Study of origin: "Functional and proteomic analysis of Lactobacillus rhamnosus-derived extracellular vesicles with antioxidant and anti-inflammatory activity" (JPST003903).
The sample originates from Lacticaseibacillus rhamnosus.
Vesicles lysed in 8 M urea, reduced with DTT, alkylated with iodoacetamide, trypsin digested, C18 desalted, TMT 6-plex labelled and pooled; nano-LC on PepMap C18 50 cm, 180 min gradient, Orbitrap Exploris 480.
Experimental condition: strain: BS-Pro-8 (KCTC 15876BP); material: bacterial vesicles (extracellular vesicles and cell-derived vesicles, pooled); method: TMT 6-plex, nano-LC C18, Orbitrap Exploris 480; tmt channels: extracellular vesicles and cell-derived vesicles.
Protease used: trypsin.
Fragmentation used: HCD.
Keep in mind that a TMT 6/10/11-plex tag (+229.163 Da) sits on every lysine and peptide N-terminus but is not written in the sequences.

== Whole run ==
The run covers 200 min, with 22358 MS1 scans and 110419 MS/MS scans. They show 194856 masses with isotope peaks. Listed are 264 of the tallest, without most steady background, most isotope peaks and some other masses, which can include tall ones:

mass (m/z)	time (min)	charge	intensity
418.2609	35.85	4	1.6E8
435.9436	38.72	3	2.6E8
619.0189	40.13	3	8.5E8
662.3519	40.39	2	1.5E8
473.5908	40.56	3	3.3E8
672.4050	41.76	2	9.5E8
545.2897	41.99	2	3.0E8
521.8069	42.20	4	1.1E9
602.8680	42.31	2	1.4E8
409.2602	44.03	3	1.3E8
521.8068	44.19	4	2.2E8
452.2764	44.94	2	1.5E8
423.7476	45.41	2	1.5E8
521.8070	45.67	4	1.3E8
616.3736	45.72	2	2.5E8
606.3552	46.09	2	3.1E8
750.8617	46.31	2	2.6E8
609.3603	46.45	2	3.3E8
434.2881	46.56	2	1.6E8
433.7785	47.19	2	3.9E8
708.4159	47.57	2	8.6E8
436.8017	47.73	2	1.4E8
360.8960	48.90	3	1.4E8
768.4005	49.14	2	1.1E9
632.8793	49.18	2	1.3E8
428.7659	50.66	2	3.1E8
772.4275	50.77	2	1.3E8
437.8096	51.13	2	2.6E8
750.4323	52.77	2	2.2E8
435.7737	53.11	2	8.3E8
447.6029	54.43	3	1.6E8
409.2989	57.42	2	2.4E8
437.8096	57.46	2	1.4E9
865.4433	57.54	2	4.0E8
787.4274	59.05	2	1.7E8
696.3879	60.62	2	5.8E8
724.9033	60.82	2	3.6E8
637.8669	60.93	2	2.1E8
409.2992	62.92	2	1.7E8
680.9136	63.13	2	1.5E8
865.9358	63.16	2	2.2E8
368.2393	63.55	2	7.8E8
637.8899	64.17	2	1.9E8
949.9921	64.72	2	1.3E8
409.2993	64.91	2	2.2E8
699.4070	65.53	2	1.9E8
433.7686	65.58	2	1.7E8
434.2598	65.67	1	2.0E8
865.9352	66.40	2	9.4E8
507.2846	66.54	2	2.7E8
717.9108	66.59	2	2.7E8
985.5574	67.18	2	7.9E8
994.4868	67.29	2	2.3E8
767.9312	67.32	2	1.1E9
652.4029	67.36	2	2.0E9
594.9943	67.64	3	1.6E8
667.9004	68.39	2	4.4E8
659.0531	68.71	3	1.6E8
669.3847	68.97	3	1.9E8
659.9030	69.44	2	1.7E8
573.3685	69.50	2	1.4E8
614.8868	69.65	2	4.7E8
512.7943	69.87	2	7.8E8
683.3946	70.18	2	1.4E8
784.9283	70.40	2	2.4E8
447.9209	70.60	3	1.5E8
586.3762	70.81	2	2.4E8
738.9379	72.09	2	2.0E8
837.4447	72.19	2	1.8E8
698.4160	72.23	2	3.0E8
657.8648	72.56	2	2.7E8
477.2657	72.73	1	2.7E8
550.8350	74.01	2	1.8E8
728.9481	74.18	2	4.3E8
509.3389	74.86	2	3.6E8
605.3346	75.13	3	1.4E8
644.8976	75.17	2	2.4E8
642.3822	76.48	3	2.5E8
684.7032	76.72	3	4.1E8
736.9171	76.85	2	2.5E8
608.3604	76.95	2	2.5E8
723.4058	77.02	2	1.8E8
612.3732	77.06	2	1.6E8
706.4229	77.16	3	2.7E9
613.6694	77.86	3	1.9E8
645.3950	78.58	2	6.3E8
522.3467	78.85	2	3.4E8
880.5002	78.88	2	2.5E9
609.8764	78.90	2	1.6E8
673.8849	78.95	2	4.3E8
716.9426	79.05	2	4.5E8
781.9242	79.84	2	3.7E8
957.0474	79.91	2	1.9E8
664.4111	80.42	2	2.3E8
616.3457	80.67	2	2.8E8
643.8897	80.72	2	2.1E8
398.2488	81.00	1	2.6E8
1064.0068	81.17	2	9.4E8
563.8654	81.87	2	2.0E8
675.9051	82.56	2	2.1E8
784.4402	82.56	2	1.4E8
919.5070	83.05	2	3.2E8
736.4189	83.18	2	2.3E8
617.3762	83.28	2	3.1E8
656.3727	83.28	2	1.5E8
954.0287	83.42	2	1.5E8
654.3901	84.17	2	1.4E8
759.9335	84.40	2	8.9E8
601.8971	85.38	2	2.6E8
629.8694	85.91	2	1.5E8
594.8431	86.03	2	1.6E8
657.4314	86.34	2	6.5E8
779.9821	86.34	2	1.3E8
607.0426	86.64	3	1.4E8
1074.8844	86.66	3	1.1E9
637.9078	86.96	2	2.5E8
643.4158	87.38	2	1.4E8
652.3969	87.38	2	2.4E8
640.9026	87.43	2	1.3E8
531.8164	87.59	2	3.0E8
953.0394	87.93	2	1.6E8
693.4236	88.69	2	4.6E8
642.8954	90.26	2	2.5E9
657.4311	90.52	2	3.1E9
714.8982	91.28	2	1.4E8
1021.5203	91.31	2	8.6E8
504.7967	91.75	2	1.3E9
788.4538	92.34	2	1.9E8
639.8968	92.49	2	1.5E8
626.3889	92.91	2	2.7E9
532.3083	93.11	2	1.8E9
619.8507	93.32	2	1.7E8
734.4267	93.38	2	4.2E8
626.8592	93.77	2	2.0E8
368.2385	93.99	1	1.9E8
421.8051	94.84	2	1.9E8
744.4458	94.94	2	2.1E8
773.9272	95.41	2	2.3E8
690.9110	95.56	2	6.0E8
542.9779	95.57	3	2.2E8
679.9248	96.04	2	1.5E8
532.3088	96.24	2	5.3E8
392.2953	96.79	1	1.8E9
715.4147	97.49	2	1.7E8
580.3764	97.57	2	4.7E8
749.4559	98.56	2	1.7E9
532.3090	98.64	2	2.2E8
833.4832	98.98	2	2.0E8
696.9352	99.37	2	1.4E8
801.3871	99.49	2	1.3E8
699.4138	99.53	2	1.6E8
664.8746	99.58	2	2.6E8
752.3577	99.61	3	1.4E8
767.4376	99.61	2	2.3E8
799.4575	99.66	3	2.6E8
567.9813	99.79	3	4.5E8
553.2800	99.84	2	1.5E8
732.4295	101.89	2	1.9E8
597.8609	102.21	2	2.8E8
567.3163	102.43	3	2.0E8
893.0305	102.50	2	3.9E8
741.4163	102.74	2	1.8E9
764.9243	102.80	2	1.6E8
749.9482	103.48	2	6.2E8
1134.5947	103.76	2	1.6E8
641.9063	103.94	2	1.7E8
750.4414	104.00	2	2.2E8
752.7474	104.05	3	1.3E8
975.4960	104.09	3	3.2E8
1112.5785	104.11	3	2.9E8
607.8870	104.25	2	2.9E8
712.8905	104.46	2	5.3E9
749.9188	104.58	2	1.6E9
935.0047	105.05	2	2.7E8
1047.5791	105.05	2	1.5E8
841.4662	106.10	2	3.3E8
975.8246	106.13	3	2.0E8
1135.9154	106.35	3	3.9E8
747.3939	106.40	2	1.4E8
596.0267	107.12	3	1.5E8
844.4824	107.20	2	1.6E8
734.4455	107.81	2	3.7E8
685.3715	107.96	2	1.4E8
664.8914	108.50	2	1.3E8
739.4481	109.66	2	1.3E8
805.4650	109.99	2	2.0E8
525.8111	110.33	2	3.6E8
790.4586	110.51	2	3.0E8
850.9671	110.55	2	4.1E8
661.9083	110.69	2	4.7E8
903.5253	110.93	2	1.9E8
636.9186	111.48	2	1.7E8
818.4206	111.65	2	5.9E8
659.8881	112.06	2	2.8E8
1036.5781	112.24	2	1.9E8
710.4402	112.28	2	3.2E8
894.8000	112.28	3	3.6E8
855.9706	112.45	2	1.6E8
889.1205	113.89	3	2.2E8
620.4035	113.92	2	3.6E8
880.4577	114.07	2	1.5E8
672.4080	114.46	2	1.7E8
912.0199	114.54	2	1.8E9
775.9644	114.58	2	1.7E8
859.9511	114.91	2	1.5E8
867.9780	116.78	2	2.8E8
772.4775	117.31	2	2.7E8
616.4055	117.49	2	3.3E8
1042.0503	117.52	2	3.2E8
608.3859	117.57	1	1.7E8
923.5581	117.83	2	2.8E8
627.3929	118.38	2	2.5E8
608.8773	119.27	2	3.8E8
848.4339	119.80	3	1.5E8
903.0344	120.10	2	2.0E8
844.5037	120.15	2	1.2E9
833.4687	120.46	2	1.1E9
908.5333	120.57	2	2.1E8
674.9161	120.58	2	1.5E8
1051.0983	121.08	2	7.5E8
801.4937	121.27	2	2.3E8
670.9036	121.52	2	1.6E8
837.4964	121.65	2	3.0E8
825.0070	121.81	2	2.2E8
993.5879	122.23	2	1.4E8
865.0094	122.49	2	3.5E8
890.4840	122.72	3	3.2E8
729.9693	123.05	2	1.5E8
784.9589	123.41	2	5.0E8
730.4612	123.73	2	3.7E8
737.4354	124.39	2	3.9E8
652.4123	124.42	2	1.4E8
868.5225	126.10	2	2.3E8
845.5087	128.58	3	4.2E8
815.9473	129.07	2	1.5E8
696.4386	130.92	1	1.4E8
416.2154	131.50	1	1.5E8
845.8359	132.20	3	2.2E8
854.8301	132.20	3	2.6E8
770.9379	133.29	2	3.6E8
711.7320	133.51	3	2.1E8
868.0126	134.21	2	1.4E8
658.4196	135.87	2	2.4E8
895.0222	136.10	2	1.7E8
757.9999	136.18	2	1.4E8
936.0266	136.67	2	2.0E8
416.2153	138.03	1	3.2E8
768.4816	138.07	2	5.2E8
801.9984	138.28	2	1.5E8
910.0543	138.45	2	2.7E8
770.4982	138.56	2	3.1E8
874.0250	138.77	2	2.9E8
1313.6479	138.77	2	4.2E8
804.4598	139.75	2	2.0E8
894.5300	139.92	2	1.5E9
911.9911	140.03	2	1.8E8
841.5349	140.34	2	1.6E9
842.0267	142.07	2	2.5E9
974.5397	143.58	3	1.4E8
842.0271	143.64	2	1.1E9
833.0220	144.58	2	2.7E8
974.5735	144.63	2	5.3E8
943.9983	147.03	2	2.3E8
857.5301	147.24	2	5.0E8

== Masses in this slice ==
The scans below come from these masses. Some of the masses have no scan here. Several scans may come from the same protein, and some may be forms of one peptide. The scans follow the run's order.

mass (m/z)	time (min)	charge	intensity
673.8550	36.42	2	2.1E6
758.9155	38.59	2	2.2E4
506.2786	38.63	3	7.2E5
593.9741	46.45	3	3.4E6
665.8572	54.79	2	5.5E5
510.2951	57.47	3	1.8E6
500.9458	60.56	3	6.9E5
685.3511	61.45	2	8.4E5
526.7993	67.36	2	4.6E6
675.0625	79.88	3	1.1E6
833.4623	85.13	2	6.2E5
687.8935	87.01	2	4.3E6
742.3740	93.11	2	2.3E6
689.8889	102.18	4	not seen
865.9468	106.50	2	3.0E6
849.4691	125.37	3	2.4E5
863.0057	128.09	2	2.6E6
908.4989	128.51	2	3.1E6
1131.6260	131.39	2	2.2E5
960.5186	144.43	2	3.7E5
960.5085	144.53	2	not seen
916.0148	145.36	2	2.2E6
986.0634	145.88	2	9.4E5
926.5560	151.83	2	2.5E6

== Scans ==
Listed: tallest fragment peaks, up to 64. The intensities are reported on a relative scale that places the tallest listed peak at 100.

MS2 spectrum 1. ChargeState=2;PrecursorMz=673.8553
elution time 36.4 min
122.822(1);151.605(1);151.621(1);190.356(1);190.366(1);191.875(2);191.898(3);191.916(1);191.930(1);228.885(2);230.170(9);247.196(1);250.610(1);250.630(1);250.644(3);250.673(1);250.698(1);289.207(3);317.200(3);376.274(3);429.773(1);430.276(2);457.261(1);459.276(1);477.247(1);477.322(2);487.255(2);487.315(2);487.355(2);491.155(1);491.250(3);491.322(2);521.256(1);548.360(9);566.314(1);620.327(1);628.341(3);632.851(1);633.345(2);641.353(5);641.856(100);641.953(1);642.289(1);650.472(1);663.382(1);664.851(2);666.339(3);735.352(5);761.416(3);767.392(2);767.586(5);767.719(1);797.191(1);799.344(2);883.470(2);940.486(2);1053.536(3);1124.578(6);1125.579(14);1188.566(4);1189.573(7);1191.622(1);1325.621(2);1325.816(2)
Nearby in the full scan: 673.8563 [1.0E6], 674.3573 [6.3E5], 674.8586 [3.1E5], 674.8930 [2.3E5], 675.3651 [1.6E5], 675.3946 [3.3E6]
Likeliest peptide: SM[Oxidation]GYDATK
Estimated confidence: fairly confident, 90%
Also possible: none found
From: HPr kinase/phosphorylase (hprK, A0A0D6UBQ1)
Ion assignments:
m/z 230.17: intact tag
m/z 289.21: a1
m/z 317.20: b1
m/z 376.27: y1
m/z 457.26: b3-CH4SO
m/z 477.32: y2
m/z 521.26: b3
m/z 548.36: y3
m/z 641.86: precursor-CH4SO 2+
m/z 663.38: y4
m/z 664.85: precursor-H2O 2+
m/z 735.35: b5-CH4SO
m/z 799.34: b5
m/z 883.47: y6

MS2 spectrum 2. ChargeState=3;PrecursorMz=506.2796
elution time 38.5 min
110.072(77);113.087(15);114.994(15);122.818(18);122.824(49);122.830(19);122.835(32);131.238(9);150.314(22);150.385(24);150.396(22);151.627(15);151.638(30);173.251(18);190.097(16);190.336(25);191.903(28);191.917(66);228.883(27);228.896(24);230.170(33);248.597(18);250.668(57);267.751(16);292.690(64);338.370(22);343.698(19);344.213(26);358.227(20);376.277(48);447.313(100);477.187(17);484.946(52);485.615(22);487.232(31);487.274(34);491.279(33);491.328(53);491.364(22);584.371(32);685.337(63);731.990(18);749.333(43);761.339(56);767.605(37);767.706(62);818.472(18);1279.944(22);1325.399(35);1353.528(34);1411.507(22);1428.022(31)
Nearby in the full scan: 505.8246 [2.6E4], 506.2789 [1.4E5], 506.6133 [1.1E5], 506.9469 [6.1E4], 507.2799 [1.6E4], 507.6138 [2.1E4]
Likeliest peptide: AGEM[Oxidation]DLAHAK
Estimated confidence: confident, 99%
Also possible: none found
From: 3-hydroxy-3-methylglutaryl coenzyme A reductase (E6L36_05650, A0A508Z3T1)
Ion assignments:
m/z 110.07: immonium H
m/z 230.17: intact tag
m/z 292.69: y3 2+
m/z 358.23: b2
m/z 376.28: y1
m/z 447.31: y2
m/z 484.95: precursor-CH4SO 3+
m/z 487.27: b3
m/z 584.37: y3
m/z 685.34: b5-CH4SO
m/z 749.33: b5

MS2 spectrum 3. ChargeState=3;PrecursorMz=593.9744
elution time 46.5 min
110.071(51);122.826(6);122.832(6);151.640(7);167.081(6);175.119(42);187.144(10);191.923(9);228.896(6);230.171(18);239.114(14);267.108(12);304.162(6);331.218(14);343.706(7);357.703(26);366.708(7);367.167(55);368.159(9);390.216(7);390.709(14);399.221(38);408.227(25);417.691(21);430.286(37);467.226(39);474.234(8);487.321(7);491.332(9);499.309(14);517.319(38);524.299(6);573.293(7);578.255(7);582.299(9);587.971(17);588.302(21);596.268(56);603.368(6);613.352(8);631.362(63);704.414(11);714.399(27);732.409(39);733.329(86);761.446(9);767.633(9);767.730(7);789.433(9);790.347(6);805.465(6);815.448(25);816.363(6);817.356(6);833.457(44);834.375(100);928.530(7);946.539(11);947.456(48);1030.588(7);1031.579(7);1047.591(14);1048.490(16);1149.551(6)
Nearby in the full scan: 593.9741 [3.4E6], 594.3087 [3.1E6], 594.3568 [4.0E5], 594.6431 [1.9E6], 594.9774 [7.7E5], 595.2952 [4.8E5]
Likeliest peptide: TVSNTTLTHEYER
Estimated confidence: confident, 99%
Also possible: none found
From: Adenosine deaminase (add, A0AAP8J0Z3)
Ion assignments:
m/z 110.07: immonium H
m/z 175.12: y1
m/z 230.17: intact tag
m/z 239.11: internal TH
m/z 267.11: internal HE
m/z 304.16: y2
m/z 331.22: b1
m/z 367.17: y5 2+
m/z 368.16: internal THE
m/z 417.69: y6 2+
m/z 430.29: b2
m/z 467.23: y3
m/z 474.23: y7 2+
m/z 499.31: b3-H2O
m/z 517.32: b3
m/z 578.26: y4-H2O
m/z 587.97: precursor-H2O 3+
m/z 588.30: precursor-NH3 3+
m/z 596.27: y4
m/z 603.37: a4
m/z 613.35: b4-H2O
m/z 631.36: b4
m/z 704.41: a5
m/z 714.40: b5-H2O
m/z 732.41: b5
m/z 733.33: y5
m/z 805.47: a6
m/z 815.45: b6-H2O
m/z 816.36: y6-H2O
m/z 833.46: b6
m/z 834.38: y6
m/z 928.53: b7-H2O
m/z 946.54: b7
m/z 947.46: y7
m/z 1047.59: b8
m/z 1149.55: y9

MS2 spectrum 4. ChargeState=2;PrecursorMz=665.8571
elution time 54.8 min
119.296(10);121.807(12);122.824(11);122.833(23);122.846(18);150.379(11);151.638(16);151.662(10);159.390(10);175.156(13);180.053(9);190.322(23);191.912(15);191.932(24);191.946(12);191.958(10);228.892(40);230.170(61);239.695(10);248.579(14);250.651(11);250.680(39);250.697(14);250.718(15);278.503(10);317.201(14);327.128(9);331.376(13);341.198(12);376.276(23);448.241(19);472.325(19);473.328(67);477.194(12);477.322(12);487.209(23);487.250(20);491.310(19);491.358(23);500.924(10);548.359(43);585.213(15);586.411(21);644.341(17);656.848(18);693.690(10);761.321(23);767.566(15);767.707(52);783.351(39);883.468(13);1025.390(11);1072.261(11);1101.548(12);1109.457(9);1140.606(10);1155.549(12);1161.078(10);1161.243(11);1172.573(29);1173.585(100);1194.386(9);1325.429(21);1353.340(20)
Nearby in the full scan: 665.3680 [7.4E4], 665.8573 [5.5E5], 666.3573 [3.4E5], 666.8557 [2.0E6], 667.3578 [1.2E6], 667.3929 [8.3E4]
Relative to scan 1, the neutral mass is about 16.00 Da lighter. Shared peaks include that scan's b1, y1, y2, y3 and y6. Moved by the same mass: that scan's b5 to 783.35.
Likeliest peptide: SMGYDATK
Estimated confidence: confident, 99%
Also possible: none found
From: HPr kinase/phosphorylase (hprK, A0A0D6UBQ1)
Ion assignments:
m/z 230.17: intact tag
m/z 317.20: b1
m/z 376.28: y1
m/z 448.24: b2
m/z 477.32: y2
m/z 487.25: b3-H2O
m/z 548.36: y3
m/z 656.85: precursor-H2O 2+
m/z 783.35: b5
m/z 883.47: y6

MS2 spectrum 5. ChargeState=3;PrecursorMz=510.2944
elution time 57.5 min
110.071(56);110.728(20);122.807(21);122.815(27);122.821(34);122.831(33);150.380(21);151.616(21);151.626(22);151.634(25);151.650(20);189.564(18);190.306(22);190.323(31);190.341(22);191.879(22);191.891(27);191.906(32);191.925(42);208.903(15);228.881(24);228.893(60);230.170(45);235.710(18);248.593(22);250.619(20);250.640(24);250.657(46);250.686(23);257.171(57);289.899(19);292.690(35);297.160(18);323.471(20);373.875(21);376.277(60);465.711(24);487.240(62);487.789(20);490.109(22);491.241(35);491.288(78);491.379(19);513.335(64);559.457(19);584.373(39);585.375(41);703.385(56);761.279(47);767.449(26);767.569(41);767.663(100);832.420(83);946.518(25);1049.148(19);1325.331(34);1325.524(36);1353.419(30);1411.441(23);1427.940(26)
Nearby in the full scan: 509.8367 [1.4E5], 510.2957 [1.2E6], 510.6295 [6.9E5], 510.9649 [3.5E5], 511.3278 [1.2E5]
Likeliest peptide: TLSGDEIAHK
Estimated confidence: tentative, 55%
Also possible: none found
From: 3-hydroxy-3-methylglutaryl coenzyme A reductase (E6L36_05650, A0A508Z3T1), if the peptide is right
Ion assignments:
m/z 110.07: immonium H
m/z 230.17: intact tag
m/z 257.17: y2 2+
m/z 292.69: y3 2+
m/z 376.28: y1
m/z 513.34: y2
m/z 584.37: y3
m/z 703.39: b5
m/z 832.42: b6

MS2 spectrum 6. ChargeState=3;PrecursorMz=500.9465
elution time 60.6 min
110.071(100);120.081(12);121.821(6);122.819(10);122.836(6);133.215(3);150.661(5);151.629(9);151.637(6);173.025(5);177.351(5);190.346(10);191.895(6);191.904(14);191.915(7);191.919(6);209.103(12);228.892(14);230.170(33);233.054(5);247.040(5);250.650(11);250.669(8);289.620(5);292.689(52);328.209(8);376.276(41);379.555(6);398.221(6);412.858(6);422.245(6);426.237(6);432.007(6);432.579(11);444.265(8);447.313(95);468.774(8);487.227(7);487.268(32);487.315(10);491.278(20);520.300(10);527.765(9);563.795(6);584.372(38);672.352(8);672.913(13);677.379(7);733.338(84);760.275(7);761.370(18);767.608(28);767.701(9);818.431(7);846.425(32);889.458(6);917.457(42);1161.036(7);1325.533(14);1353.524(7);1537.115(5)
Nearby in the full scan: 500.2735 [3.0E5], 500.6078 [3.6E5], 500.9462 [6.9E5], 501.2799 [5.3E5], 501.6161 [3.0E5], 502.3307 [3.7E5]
Compared with scan 2, the neutral mass is about 16.00 Da lighter. The peaks in common include scan 2's b3, y1, y2, y3 and y3 2+. Shifted by that mass: scan 2's b5 to 733.34.
Likeliest peptide: AGEMDLAHAK
Estimated confidence: confident, 99%
Also possible: none found
From: 3-hydroxy-3-methylglutaryl coenzyme A reductase (E6L36_05650, A0A508Z3T1)
Ion assignments:
m/z 110.07: immonium H
m/z 209.10: internal AH
m/z 230.17: intact tag
m/z 292.69: y3 2+
m/z 328.21: y4 2+
m/z 376.28: y1
m/z 447.31: y2
m/z 487.27: b3
m/z 527.77: b8 2+
m/z 563.80: y8-NH3 2+
m/z 584.37: y3
m/z 733.34: b5
m/z 818.43: a6
m/z 846.43: b6
m/z 917.46: b7

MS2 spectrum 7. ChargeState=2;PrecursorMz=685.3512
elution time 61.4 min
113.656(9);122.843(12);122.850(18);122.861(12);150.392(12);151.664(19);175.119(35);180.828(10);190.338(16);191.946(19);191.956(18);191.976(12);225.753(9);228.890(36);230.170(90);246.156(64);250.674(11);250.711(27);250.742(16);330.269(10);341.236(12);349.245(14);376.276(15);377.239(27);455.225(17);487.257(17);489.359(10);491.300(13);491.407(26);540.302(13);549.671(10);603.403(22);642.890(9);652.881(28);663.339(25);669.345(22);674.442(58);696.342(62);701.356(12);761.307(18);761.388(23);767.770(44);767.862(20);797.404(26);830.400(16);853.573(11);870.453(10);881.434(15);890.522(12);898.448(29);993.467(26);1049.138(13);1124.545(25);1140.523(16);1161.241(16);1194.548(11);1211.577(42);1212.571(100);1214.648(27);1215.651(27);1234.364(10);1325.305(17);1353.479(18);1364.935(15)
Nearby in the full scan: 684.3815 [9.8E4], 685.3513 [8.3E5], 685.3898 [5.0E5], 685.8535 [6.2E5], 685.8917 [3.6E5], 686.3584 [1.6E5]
Likeliest peptide: FYEQTPEAR
Estimated confidence: confident, 99%
Also possible: none found
From: 3-hydroxy-3-methylglutaryl coenzyme A reductase (E6L36_05650, A0A508Z3T1)
Ion assignments:
m/z 175.12: y1
m/z 230.17: intact tag
m/z 246.16: y2
m/z 349.25: a1
m/z 377.24: b1
m/z 455.23: y4-NH3
m/z 540.30: b2
m/z 669.35: b3
m/z 701.36: y6
m/z 797.40: b4
m/z 830.40: y7
m/z 870.45: a5
m/z 898.45: b5
m/z 993.47: y8
m/z 1124.55: b7

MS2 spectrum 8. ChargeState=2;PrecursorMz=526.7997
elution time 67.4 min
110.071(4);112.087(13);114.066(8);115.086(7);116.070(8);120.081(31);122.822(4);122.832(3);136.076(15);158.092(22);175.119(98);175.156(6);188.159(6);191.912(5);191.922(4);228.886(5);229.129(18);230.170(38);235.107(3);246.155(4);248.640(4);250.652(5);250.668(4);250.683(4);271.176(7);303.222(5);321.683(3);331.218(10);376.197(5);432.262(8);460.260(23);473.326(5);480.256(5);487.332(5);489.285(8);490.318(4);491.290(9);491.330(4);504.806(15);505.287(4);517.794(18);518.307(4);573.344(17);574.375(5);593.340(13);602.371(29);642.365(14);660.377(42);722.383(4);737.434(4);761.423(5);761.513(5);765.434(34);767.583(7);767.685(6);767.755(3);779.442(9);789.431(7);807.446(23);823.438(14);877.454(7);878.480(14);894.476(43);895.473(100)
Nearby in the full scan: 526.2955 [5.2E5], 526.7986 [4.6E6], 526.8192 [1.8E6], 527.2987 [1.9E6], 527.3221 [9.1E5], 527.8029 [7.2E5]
Likeliest peptide: TEISFAR
Estimated confidence: confident, 99%
Also possible: none found
From: HPr kinase/phosphorylase (hprK, A0A0D6UBQ1)
Ion assignments:
m/z 112.09: immonium R-NH3
m/z 120.08: immonium F
m/z 158.09: y1-NH3
m/z 175.12: y1
m/z 229.13: y2-NH3
m/z 230.17: intact tag
m/z 235.11: internal SF
m/z 246.16: y2
m/z 303.22: a1
m/z 331.22: b1
m/z 376.20: y3-NH3
m/z 432.26: a2
m/z 460.26: b2
m/z 480.26: y4
m/z 517.79: precursor-H2O 2+
m/z 573.34: b3
m/z 593.34: y5
m/z 642.37: b4-H2O
m/z 660.38: b4
m/z 722.38: y6
m/z 789.43: b5-H2O
m/z 807.45: b5
m/z 878.48: b6

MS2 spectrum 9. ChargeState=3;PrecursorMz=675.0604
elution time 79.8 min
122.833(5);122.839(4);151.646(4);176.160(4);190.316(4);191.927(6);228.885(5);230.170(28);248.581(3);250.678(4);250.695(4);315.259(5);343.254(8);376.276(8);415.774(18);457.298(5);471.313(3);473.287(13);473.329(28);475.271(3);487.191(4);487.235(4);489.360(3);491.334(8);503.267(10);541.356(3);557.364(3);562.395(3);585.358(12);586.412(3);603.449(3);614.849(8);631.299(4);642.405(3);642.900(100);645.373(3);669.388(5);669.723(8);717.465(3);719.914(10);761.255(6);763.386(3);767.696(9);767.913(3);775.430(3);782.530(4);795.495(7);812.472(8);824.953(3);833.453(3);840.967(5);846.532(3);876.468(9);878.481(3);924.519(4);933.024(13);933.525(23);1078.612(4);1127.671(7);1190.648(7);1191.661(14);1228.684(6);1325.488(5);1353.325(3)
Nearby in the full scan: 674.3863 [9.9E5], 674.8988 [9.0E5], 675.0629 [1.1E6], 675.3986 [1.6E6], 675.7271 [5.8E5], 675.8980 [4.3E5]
Likeliest peptide: INQPLPADDNALRK
Estimated confidence: fairly confident, 95%
Also possible: none found
From: Adenosine deaminase (add, A0AAP8J0Z3)
Ion assignments:
m/z 230.17: intact tag
m/z 315.26: a1
m/z 343.25: b1
m/z 376.28: y1
m/z 415.77: y5 2+
m/z 457.30: b2
m/z 473.29: y6 2+
m/z 557.36: a3
m/z 585.36: b3
m/z 614.85: y9 2+
m/z 669.39: precursor-NH3 3+
m/z 669.72: precursor-NH3 3+ isotope
m/z 719.91: y11 2+
m/z 775.43: y12-NH3 2+
m/z 795.50: b5
m/z 840.97: y13 2+
m/z 1078.61: b8
m/z 1228.68: y9

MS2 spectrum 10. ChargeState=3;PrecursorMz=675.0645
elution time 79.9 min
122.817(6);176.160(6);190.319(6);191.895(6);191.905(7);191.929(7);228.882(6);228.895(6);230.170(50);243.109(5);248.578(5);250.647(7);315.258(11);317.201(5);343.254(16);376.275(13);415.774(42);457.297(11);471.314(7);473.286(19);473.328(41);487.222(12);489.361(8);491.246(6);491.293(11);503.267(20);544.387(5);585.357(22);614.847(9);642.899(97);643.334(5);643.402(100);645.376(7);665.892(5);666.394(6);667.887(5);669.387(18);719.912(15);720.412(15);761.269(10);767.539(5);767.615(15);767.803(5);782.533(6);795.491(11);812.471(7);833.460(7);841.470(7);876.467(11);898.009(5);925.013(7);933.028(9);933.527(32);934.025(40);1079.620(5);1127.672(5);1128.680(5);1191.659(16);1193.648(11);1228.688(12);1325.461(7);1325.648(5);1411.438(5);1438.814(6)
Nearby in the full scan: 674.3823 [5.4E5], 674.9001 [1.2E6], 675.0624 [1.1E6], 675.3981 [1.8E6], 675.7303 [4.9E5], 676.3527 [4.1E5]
Same precursor as scan 9 and at about the same time. Recurring here: scan 9's b3, b5, y1, y5 2+, y6 2+, y9, y9 2+ and y11 2+.
Likeliest peptide: INQPLPADDNALRK
Estimated confidence: confident, 99%
Also possible: none found
From: Adenosine deaminase (add, A0AAP8J0Z3)
Ion assignments:
m/z 230.17: intact tag
m/z 315.26: a1
m/z 343.25: b1
m/z 376.28: y1
m/z 415.77: y5 2+
m/z 457.30: b2
m/z 473.29: y6 2+
m/z 585.36: b3
m/z 614.85: y9 2+
m/z 669.39: precursor-NH3 3+
m/z 719.91: y11 2+
m/z 720.41: y11 2+ isotope
m/z 795.49: b5
m/z 1193.65: b9
m/z 1228.69: y9
m/z 1438.81: y11

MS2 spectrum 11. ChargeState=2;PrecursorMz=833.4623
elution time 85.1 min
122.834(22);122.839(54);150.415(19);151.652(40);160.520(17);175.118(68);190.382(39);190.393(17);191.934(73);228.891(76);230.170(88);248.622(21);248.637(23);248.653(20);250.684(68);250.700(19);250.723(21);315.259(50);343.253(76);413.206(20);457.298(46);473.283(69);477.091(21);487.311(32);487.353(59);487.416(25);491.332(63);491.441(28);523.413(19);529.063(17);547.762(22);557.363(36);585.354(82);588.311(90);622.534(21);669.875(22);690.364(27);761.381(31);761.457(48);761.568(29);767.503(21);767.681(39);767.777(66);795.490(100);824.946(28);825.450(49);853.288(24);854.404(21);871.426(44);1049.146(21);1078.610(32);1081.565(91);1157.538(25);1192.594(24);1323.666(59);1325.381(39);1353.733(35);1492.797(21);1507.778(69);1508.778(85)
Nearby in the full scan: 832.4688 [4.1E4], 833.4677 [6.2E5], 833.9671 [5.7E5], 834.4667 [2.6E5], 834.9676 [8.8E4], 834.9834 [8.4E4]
Compared with scan 9, the neutral mass is about 357.25 Da lighter. Shared peaks include scan 9's b1, b2, b3, b5 and b8. Moved by the same mass: scan 9's y9 to 871.43 (y8 here).
Likeliest peptide: INQPLPADDNALR
Estimated confidence: confident, 99%
Also possible: none found
From: Adenosine deaminase (add, A0AAP8J0Z3)
Ion assignments:
m/z 175.12: y1
m/z 230.17: intact tag
m/z 315.26: a1
m/z 343.25: b1
m/z 457.30: b2
m/z 473.28: y4
m/z 557.36: a3
m/z 585.35: b3
m/z 588.31: y5
m/z 767.50: a5
m/z 795.49: b5
m/z 824.95: precursor-NH3 2+
m/z 825.45: precursor-NH3 2+ isotope
m/z 854.40: y8-NH3
m/z 871.43: y8
m/z 1078.61: b8
m/z 1081.57: y10
m/z 1192.59: y11-NH3
m/z 1323.67: y12

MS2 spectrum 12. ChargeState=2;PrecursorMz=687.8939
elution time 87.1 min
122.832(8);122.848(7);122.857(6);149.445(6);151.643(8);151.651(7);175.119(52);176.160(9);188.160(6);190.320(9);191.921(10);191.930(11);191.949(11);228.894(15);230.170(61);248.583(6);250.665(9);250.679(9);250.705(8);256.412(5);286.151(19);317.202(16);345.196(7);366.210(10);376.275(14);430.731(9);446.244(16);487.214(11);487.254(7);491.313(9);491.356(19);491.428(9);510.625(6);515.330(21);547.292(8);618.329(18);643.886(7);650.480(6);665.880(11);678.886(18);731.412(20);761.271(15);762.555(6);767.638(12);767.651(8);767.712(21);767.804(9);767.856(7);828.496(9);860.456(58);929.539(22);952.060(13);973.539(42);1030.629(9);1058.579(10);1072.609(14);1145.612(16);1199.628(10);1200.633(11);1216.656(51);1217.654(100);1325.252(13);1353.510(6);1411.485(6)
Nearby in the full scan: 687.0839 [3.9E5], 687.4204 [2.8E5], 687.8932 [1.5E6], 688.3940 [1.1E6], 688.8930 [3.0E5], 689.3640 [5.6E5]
Likeliest peptide: SETALELVQR
Estimated confidence: confident, 99%
Also possible: none found
From: HPr kinase/phosphorylase (hprK, A0A0D6UBQ1)
Ion assignments:
m/z 175.12: y1
m/z 230.17: intact tag
m/z 286.15: y2-NH3
m/z 317.20: b1
m/z 446.24: b2
m/z 515.33: y4
m/z 547.29: b3
m/z 618.33: b4
m/z 678.89: precursor-H2O 2+
m/z 731.41: b5
m/z 828.50: y7
m/z 860.46: b6
m/z 929.54: y8
m/z 973.54: b7
m/z 1058.58: y9
m/z 1072.61: b8

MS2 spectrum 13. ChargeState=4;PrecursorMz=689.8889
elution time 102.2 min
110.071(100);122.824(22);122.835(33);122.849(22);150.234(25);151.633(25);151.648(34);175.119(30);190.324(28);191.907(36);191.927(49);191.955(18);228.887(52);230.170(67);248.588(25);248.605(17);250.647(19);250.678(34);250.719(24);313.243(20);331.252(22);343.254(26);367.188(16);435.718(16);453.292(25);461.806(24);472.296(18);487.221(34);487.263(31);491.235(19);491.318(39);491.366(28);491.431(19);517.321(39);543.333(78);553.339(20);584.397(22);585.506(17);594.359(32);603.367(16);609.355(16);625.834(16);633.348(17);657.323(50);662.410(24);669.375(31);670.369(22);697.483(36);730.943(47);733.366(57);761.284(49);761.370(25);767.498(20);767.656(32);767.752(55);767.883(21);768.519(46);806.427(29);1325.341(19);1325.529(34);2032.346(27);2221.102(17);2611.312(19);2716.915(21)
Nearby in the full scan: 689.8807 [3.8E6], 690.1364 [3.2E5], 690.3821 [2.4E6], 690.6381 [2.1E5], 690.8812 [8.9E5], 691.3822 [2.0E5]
Likeliest peptide: QILLAHQATIAAVANAAHPSM[Oxidation]VQR
Estimated confidence: fairly confident, 85%
Also possible: none found
From: 3-hydroxy-3-methylglutaryl coenzyme A reductase (E6L36_05650, A0A508Z3T1)
Ion assignments:
m/z 110.07: immonium H
m/z 175.12: y1
m/z 230.17: intact tag
m/z 367.19: y6 2+
m/z 435.72: y7 2+
m/z 453.29: b6 2+
m/z 517.32: b7 2+
m/z 584.40: b3
m/z 594.36: b9-H2O 2+
m/z 603.37: b9 2+
m/z 697.48: b4
m/z 730.94: b12 2+
m/z 733.37: y6
m/z 768.52: b5
m/z 806.43: y7-CH4SO

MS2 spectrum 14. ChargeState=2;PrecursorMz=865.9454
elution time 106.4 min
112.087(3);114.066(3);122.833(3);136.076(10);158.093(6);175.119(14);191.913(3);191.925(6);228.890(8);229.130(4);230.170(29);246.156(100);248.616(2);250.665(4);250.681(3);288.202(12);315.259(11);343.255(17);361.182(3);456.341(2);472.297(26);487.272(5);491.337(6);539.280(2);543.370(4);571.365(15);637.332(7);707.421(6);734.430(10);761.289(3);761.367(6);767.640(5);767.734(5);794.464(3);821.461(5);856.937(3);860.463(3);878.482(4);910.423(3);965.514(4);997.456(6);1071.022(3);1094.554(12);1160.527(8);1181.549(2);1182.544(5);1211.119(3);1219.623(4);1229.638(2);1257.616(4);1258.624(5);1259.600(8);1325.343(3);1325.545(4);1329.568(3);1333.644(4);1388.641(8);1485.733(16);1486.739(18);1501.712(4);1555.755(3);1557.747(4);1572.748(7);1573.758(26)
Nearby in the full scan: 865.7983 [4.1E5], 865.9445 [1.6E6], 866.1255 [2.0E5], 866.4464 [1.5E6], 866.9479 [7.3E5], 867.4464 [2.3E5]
Likeliest peptide: LEVYSGSEYLDAR
Estimated confidence: confident, 99%
Also possible: none found
From: HPr kinase/phosphorylase (hprK, A0A0D6UBQ1)
Ion assignments:
m/z 112.09: immonium R-NH3
m/z 136.08: immonium Y
m/z 158.09: y1-NH3
m/z 175.12: y1
m/z 229.13: y2-NH3
m/z 230.17: intact tag
m/z 246.16: y2
m/z 315.26: a1
m/z 343.26: b1
m/z 361.18: y3
m/z 472.30: b2
m/z 543.37: a3
m/z 571.37: b3
m/z 637.33: y5
m/z 734.43: b4
m/z 821.46: b5
m/z 856.94: precursor-H2O 2+
m/z 860.46: b6-H2O
m/z 878.48: b6
m/z 910.42: y8
m/z 965.51: b7
m/z 997.46: y9
m/z 1094.55: b8
m/z 1160.53: y10
m/z 1257.62: b9
m/z 1258.62: b9 isotope
m/z 1259.60: y11
m/z 1388.64: y12
m/z 1485.73: b11
m/z 1486.74: b11 isotope

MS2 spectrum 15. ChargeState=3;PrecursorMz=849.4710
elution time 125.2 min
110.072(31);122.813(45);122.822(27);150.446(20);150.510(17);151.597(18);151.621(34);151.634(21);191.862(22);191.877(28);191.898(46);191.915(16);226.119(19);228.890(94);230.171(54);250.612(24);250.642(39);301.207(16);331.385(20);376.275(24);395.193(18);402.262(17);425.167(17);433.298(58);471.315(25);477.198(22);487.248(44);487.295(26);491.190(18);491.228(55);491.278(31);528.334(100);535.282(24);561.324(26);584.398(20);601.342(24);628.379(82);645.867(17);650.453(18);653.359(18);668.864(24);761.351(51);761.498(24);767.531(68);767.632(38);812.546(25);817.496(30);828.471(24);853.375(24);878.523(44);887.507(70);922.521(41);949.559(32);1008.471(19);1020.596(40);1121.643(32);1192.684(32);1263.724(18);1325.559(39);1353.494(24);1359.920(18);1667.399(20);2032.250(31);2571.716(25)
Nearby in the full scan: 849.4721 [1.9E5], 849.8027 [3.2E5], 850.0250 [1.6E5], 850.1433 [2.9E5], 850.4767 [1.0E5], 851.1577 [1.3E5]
Likeliest peptide: GLQPPAEM[Oxidation]ITAATAAHIPVLGSR
Estimated confidence: fairly confident, 90%
Also possible: none found
From: HPr kinase/phosphorylase (hprK, A0A0D6UBQ1)
Ion assignments:
m/z 110.07: immonium H
m/z 230.17: intact tag
m/z 395.19: internal PPAE
m/z 528.33: b3
m/z 561.32: y11 2+
m/z 628.38: y6
m/z 878.52: y8
m/z 922.52: b7
m/z 949.56: y9
m/z 1020.60: y10
m/z 1121.64: y11
m/z 1192.68: y12
m/z 1263.72: y13

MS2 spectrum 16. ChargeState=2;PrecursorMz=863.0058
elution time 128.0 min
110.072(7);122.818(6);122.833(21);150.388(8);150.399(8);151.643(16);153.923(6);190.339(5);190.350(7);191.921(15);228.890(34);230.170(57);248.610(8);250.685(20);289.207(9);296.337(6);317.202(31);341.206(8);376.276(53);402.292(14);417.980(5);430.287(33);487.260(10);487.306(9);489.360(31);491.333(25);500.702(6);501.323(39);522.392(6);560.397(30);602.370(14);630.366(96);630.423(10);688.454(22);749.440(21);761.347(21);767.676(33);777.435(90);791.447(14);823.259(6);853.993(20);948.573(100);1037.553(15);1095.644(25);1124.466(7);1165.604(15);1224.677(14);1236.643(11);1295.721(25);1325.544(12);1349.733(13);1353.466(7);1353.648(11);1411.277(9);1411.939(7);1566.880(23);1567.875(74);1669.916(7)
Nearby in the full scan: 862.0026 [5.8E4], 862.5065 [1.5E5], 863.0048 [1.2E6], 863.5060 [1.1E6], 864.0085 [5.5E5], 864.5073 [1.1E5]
Likeliest peptide: SLAEFPYQALK
Estimated confidence: confident, 99%
Also possible: none found
From: Adenosine deaminase (add, A0AAP8J0Z3)
Ion assignments:
m/z 230.17: intact tag
m/z 289.21: a1
m/z 317.20: b1
m/z 376.28: y1
m/z 402.29: a2
m/z 430.29: b2
m/z 489.36: y2
m/z 501.32: b3
m/z 560.40: y3
m/z 602.37: a4
m/z 630.37: b4
m/z 688.45: y4
m/z 749.44: a5
m/z 777.44: b5
m/z 853.99: precursor-H2O 2+
m/z 948.57: y6
m/z 1037.55: b7
m/z 1095.64: y7
m/z 1165.60: b8
m/z 1224.68: y8
m/z 1236.64: b9
m/z 1295.72: y9
m/z 1349.73: b10

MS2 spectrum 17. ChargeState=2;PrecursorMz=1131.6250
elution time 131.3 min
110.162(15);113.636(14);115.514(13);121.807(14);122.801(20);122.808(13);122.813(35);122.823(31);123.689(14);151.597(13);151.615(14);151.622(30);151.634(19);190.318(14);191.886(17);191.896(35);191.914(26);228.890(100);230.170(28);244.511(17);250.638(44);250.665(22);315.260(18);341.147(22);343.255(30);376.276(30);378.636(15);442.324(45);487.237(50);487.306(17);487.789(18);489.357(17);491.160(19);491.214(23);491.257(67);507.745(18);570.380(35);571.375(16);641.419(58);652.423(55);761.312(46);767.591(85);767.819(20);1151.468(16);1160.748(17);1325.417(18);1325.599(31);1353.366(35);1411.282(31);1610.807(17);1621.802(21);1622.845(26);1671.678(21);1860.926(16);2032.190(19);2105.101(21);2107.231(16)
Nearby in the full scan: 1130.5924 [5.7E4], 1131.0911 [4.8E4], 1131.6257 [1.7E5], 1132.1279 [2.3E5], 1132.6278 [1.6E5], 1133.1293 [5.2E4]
Likeliest peptide: LVQAPENSENLADYLK
Estimated confidence: fairly confident, 90%
Also possible: none found
From: Adenosine deaminase (add, A0AAP8J0Z3)
Ion assignments:
m/z 230.17: intact tag
m/z 315.26: a1
m/z 341.15: internal PEN
m/z 343.26: b1
m/z 376.28: y1
m/z 442.32: b2
m/z 489.36: y2
m/z 570.38: b3
m/z 641.42: b4
m/z 652.42: y3
m/z 1610.81: b13
m/z 1621.80: y12

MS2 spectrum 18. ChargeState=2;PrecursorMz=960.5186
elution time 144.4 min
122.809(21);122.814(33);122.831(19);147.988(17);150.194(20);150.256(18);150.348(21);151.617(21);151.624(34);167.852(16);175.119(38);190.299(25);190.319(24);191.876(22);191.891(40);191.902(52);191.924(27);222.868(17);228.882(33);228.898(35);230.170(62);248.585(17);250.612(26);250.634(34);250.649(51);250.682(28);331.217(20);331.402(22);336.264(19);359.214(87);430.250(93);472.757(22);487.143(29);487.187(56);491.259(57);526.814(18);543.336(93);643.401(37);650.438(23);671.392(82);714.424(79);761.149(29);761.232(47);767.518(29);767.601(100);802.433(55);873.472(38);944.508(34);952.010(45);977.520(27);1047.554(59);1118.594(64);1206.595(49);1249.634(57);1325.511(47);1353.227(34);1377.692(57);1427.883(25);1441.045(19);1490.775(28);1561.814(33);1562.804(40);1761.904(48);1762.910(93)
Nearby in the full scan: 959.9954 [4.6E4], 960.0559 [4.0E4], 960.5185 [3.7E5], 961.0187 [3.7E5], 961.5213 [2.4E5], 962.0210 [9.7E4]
Likeliest peptide: EALQMAAFDVVAQAAR
Estimated confidence: confident, 99%
Also possible: none found
From: Adenosine deaminase (add, A0AAP8J0Z3)
Ion assignments:
m/z 175.12: y1
m/z 230.17: intact tag
m/z 331.22: a1
m/z 359.21: b1
m/z 430.25: b2
m/z 543.34: b3
m/z 643.40: a4
m/z 671.39: b4
m/z 714.42: y7
m/z 802.43: b5
m/z 873.47: b6
m/z 944.51: b7
m/z 1047.55: y10
m/z 1118.59: y11
m/z 1206.60: b9
m/z 1249.63: y12
m/z 1377.69: y13
m/z 1490.78: y14
m/z 1561.81: y15
m/z 1562.80: y15 isotope

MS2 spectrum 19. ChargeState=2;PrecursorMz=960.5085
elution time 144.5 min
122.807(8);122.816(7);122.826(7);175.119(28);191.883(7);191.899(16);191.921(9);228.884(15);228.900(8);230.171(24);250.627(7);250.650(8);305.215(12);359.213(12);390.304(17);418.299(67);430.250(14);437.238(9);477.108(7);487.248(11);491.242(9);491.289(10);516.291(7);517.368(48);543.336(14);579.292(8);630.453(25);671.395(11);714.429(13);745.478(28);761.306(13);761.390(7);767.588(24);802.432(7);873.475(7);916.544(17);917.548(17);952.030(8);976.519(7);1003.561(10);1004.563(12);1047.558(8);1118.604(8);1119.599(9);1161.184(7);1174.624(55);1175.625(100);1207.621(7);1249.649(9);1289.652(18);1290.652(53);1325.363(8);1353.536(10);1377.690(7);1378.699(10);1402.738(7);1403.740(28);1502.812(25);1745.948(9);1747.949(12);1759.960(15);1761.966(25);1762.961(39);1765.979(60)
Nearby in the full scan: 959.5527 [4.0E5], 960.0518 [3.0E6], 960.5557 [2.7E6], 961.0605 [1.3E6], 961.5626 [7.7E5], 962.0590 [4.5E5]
Same precursor as scan 18 and at about the same time. Shared peaks include scan 18's b5, b6, y1, y7, y10, y11, y12 and y13.
Likeliest peptide: EALQMAAFDVVAQAAR
Estimated confidence: fairly confident, 90%
Also possible: none found
From: Adenosine deaminase (add, A0AAP8J0Z3)
Ion assignments:
m/z 175.12: y1
m/z 230.17: intact tag
m/z 359.21: b1
m/z 430.25: b2
m/z 516.29: y5
m/z 543.34: b3
m/z 671.40: b4
m/z 714.43: y7
m/z 802.43: b5
m/z 873.48: b6
m/z 976.52: y9
m/z 1047.56: y10
m/z 1118.60: y11
m/z 1119.60: y11 isotope
m/z 1249.65: y12
m/z 1377.69: y13
m/z 1378.70: y13 isotope

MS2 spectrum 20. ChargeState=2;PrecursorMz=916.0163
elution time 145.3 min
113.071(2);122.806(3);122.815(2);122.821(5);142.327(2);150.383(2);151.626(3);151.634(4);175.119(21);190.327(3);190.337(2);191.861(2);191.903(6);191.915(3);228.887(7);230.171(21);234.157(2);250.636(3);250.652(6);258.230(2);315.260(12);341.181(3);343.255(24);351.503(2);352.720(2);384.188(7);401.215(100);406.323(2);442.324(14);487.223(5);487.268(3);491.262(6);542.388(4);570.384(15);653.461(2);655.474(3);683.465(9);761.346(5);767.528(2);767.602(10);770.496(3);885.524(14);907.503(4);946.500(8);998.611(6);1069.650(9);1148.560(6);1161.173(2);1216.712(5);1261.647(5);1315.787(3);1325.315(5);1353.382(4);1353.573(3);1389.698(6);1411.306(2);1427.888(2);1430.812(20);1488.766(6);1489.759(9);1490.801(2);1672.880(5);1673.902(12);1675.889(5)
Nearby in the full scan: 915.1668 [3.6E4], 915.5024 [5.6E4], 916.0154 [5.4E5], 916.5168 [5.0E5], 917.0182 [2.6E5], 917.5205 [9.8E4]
Likeliest peptide: IVQLSDLAFVDPER
Estimated confidence: confident, 99%
Also possible: none found
From: 3-hydroxy-3-methylglutaryl coenzyme A reductase (E6L36_05650, A0A508Z3T1)
Ion assignments:
m/z 175.12: y1
m/z 230.17: intact tag
m/z 315.26: a1
m/z 343.26: b1
m/z 384.19: y3-NH3
m/z 401.22: y3
m/z 442.32: b2
m/z 542.39: a3
m/z 570.38: b3
m/z 655.47: a4
m/z 683.47: b4
m/z 770.50: b5
m/z 885.52: b6
m/z 907.50: precursor-NH3 2+
m/z 946.50: y8
m/z 998.61: b7
m/z 1069.65: b8
m/z 1148.56: y10
m/z 1216.71: b9
m/z 1261.65: y11
m/z 1315.79: b10
m/z 1389.70: y12
m/z 1430.81: b11
m/z 1488.77: y13
m/z 1489.76: y13 isotope

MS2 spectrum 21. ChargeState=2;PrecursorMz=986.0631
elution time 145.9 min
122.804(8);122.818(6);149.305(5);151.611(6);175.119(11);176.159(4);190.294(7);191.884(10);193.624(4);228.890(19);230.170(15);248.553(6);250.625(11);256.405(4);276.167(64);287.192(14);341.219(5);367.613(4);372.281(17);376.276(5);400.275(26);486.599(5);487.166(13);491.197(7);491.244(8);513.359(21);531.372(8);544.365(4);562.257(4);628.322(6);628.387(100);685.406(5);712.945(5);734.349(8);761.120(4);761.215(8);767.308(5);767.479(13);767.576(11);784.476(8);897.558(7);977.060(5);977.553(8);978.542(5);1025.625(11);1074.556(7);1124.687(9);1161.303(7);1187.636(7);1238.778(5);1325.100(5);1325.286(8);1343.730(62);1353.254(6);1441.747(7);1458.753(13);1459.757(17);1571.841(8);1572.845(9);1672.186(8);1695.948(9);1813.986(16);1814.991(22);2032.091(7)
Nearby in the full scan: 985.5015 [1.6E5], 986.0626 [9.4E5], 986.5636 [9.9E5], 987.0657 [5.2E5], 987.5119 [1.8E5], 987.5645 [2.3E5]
Likeliest peptide: GILN[Deamidated]GVIGAVLATGNDTR
Estimated confidence: confident, 99%
Also possible: none found
From: 3-hydroxy-3-methylglutaryl coenzyme A reductase (E6L36_05650, A0A508Z3T1)
Ion assignments:
m/z 175.12: y1
m/z 230.17: intact tag
m/z 276.17: y2
m/z 287.19: b1
m/z 341.22: internal VIGA
m/z 372.28: a2
m/z 400.28: b2
m/z 513.36: b3
m/z 562.26: y5
m/z 628.39: b4
m/z 685.41: b5
m/z 734.35: y7
m/z 784.48: b6
m/z 897.56: b7
m/z 977.06: precursor-H2O 2+
m/z 977.55: precursor-NH3 2+
m/z 1025.63: b9
m/z 1074.56: y11
m/z 1124.69: b10
m/z 1187.64: y12
m/z 1343.73: y14
m/z 1458.75: y15
m/z 1459.76: y15 isotope
m/z 1571.84: y16
m/z 1572.85: y16 isotope
m/z 1695.95: b16

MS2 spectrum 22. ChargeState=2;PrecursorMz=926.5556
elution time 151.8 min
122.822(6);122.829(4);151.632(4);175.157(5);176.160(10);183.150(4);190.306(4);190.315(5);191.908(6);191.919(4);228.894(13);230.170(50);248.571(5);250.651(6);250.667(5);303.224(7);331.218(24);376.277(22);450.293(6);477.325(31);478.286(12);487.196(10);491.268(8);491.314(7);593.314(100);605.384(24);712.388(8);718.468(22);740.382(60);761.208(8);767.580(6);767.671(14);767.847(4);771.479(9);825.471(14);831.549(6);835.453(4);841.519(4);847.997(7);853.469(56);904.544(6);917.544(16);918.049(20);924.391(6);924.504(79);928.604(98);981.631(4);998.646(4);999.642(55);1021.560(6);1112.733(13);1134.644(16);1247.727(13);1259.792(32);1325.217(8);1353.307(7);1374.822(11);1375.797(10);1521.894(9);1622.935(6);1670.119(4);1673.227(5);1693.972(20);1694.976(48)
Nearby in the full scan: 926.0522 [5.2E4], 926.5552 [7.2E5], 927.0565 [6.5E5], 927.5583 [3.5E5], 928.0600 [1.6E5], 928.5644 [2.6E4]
Likeliest peptide: TFDFIAPLLQTK
Estimated confidence: confident, 99%
Also possible: none found
From: Adenosine deaminase (add, A0AAP8J0Z3)
Ion assignments:
m/z 230.17: intact tag
m/z 303.22: a1
m/z 331.22: b1
m/z 376.28: y1
m/z 450.29: a2
m/z 477.33: y2
m/z 478.29: b2
m/z 593.31: b3
m/z 605.38: y3
m/z 712.39: a4
m/z 718.47: y4
m/z 740.38: b4
m/z 825.47: a5
m/z 831.55: y5
m/z 835.45: b5-H2O
m/z 853.47: b5
m/z 917.54: precursor-H2O 2+
m/z 918.05: precursor-NH3 2+
m/z 924.50: b6
m/z 928.60: y6
m/z 981.63: y7-H2O
m/z 999.64: y7
m/z 1021.56: b7
m/z 1112.73: y8
m/z 1134.64: b8
m/z 1247.73: b9
m/z 1259.79: y9
m/z 1374.82: y10
m/z 1375.80: b10
m/z 1521.89: y11

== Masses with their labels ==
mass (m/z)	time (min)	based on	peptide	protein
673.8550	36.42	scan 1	SM[Oxidation]GYDATK	hprK
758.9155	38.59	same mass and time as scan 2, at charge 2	AGEM[Oxidation]DLAHAK	3-hydroxy-3-methylglutaryl coenzyme A reductase (A0A508Z3T1)
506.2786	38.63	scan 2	AGEM[Oxidation]DLAHAK	3-hydroxy-3-methylglutaryl coenzyme A reductase (A0A508Z3T1)
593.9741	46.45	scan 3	TVSNTTLTHEYER	add
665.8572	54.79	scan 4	SMGYDATK	hprK
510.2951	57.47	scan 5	TLSGDEIAHK (uncertain)	3-hydroxy-3-methylglutaryl coenzyme A reductase (A0A508Z3T1), if the peptide is right
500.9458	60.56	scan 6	AGEMDLAHAK	3-hydroxy-3-methylglutaryl coenzyme A reductase (A0A508Z3T1)
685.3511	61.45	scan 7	FYEQTPEAR	3-hydroxy-3-methylglutaryl coenzyme A reductase (A0A508Z3T1)
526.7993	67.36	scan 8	TEISFAR	hprK
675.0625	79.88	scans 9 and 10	INQPLPADDNALRK	add
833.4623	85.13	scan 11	INQPLPADDNALR	add
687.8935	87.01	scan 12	SETALELVQR	hprK
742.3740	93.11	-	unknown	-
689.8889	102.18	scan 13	QILLAHQATIAAVANAAHPSM[Oxidation]VQR	3-hydroxy-3-methylglutaryl coenzyme A reductase (A0A508Z3T1)
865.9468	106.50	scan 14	LEVYSGSEYLDAR	hprK
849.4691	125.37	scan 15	GLQPPAEM[Oxidation]ITAATAAHIPVLGSR	hprK
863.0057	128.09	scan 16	SLAEFPYQALK	add
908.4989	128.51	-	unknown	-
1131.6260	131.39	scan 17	LVQAPENSENLADYLK	add
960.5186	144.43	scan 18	EALQMAAFDVVAQAAR	add
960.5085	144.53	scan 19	EALQMAAFDVVAQAAR	add
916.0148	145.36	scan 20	IVQLSDLAFVDPER	3-hydroxy-3-methylglutaryl coenzyme A reductase (A0A508Z3T1)
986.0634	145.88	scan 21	GILN[Deamidated]GVIGAVLATGNDTR	3-hydroxy-3-methylglutaryl coenzyme A reductase (A0A508Z3T1)
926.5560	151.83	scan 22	TFDFIAPLLQTK	add

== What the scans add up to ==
- Scans 1, 4, 8, 12, 14 and 15: 5 peptides of HPr kinase/phosphorylase (hprK, A0A0D6UBQ1). These scans cover residues 16-28, 60-66, 93-115, 162-171 and 288-295 of its 319 residues.
- Scans 2, 6, 7, 13, 20 and 21: 5 peptides of 3-hydroxy-3-methylglutaryl coenzyme A reductase (E6L36_05650, A0A508Z3T1). These scans cover residues 3-11, 122-145, 236-249, 256-273 and 396-405 of its 414 residues. Scan 5 may belong here too.
- Scans 3, 9, 10, 11, 16, 17, 18, 19 and 22: 7 peptides of Adenosine deaminase (add, A0AAP8J0Z3). These scans cover residues 34-91, 258-268 and 282-294 of its 339 residues.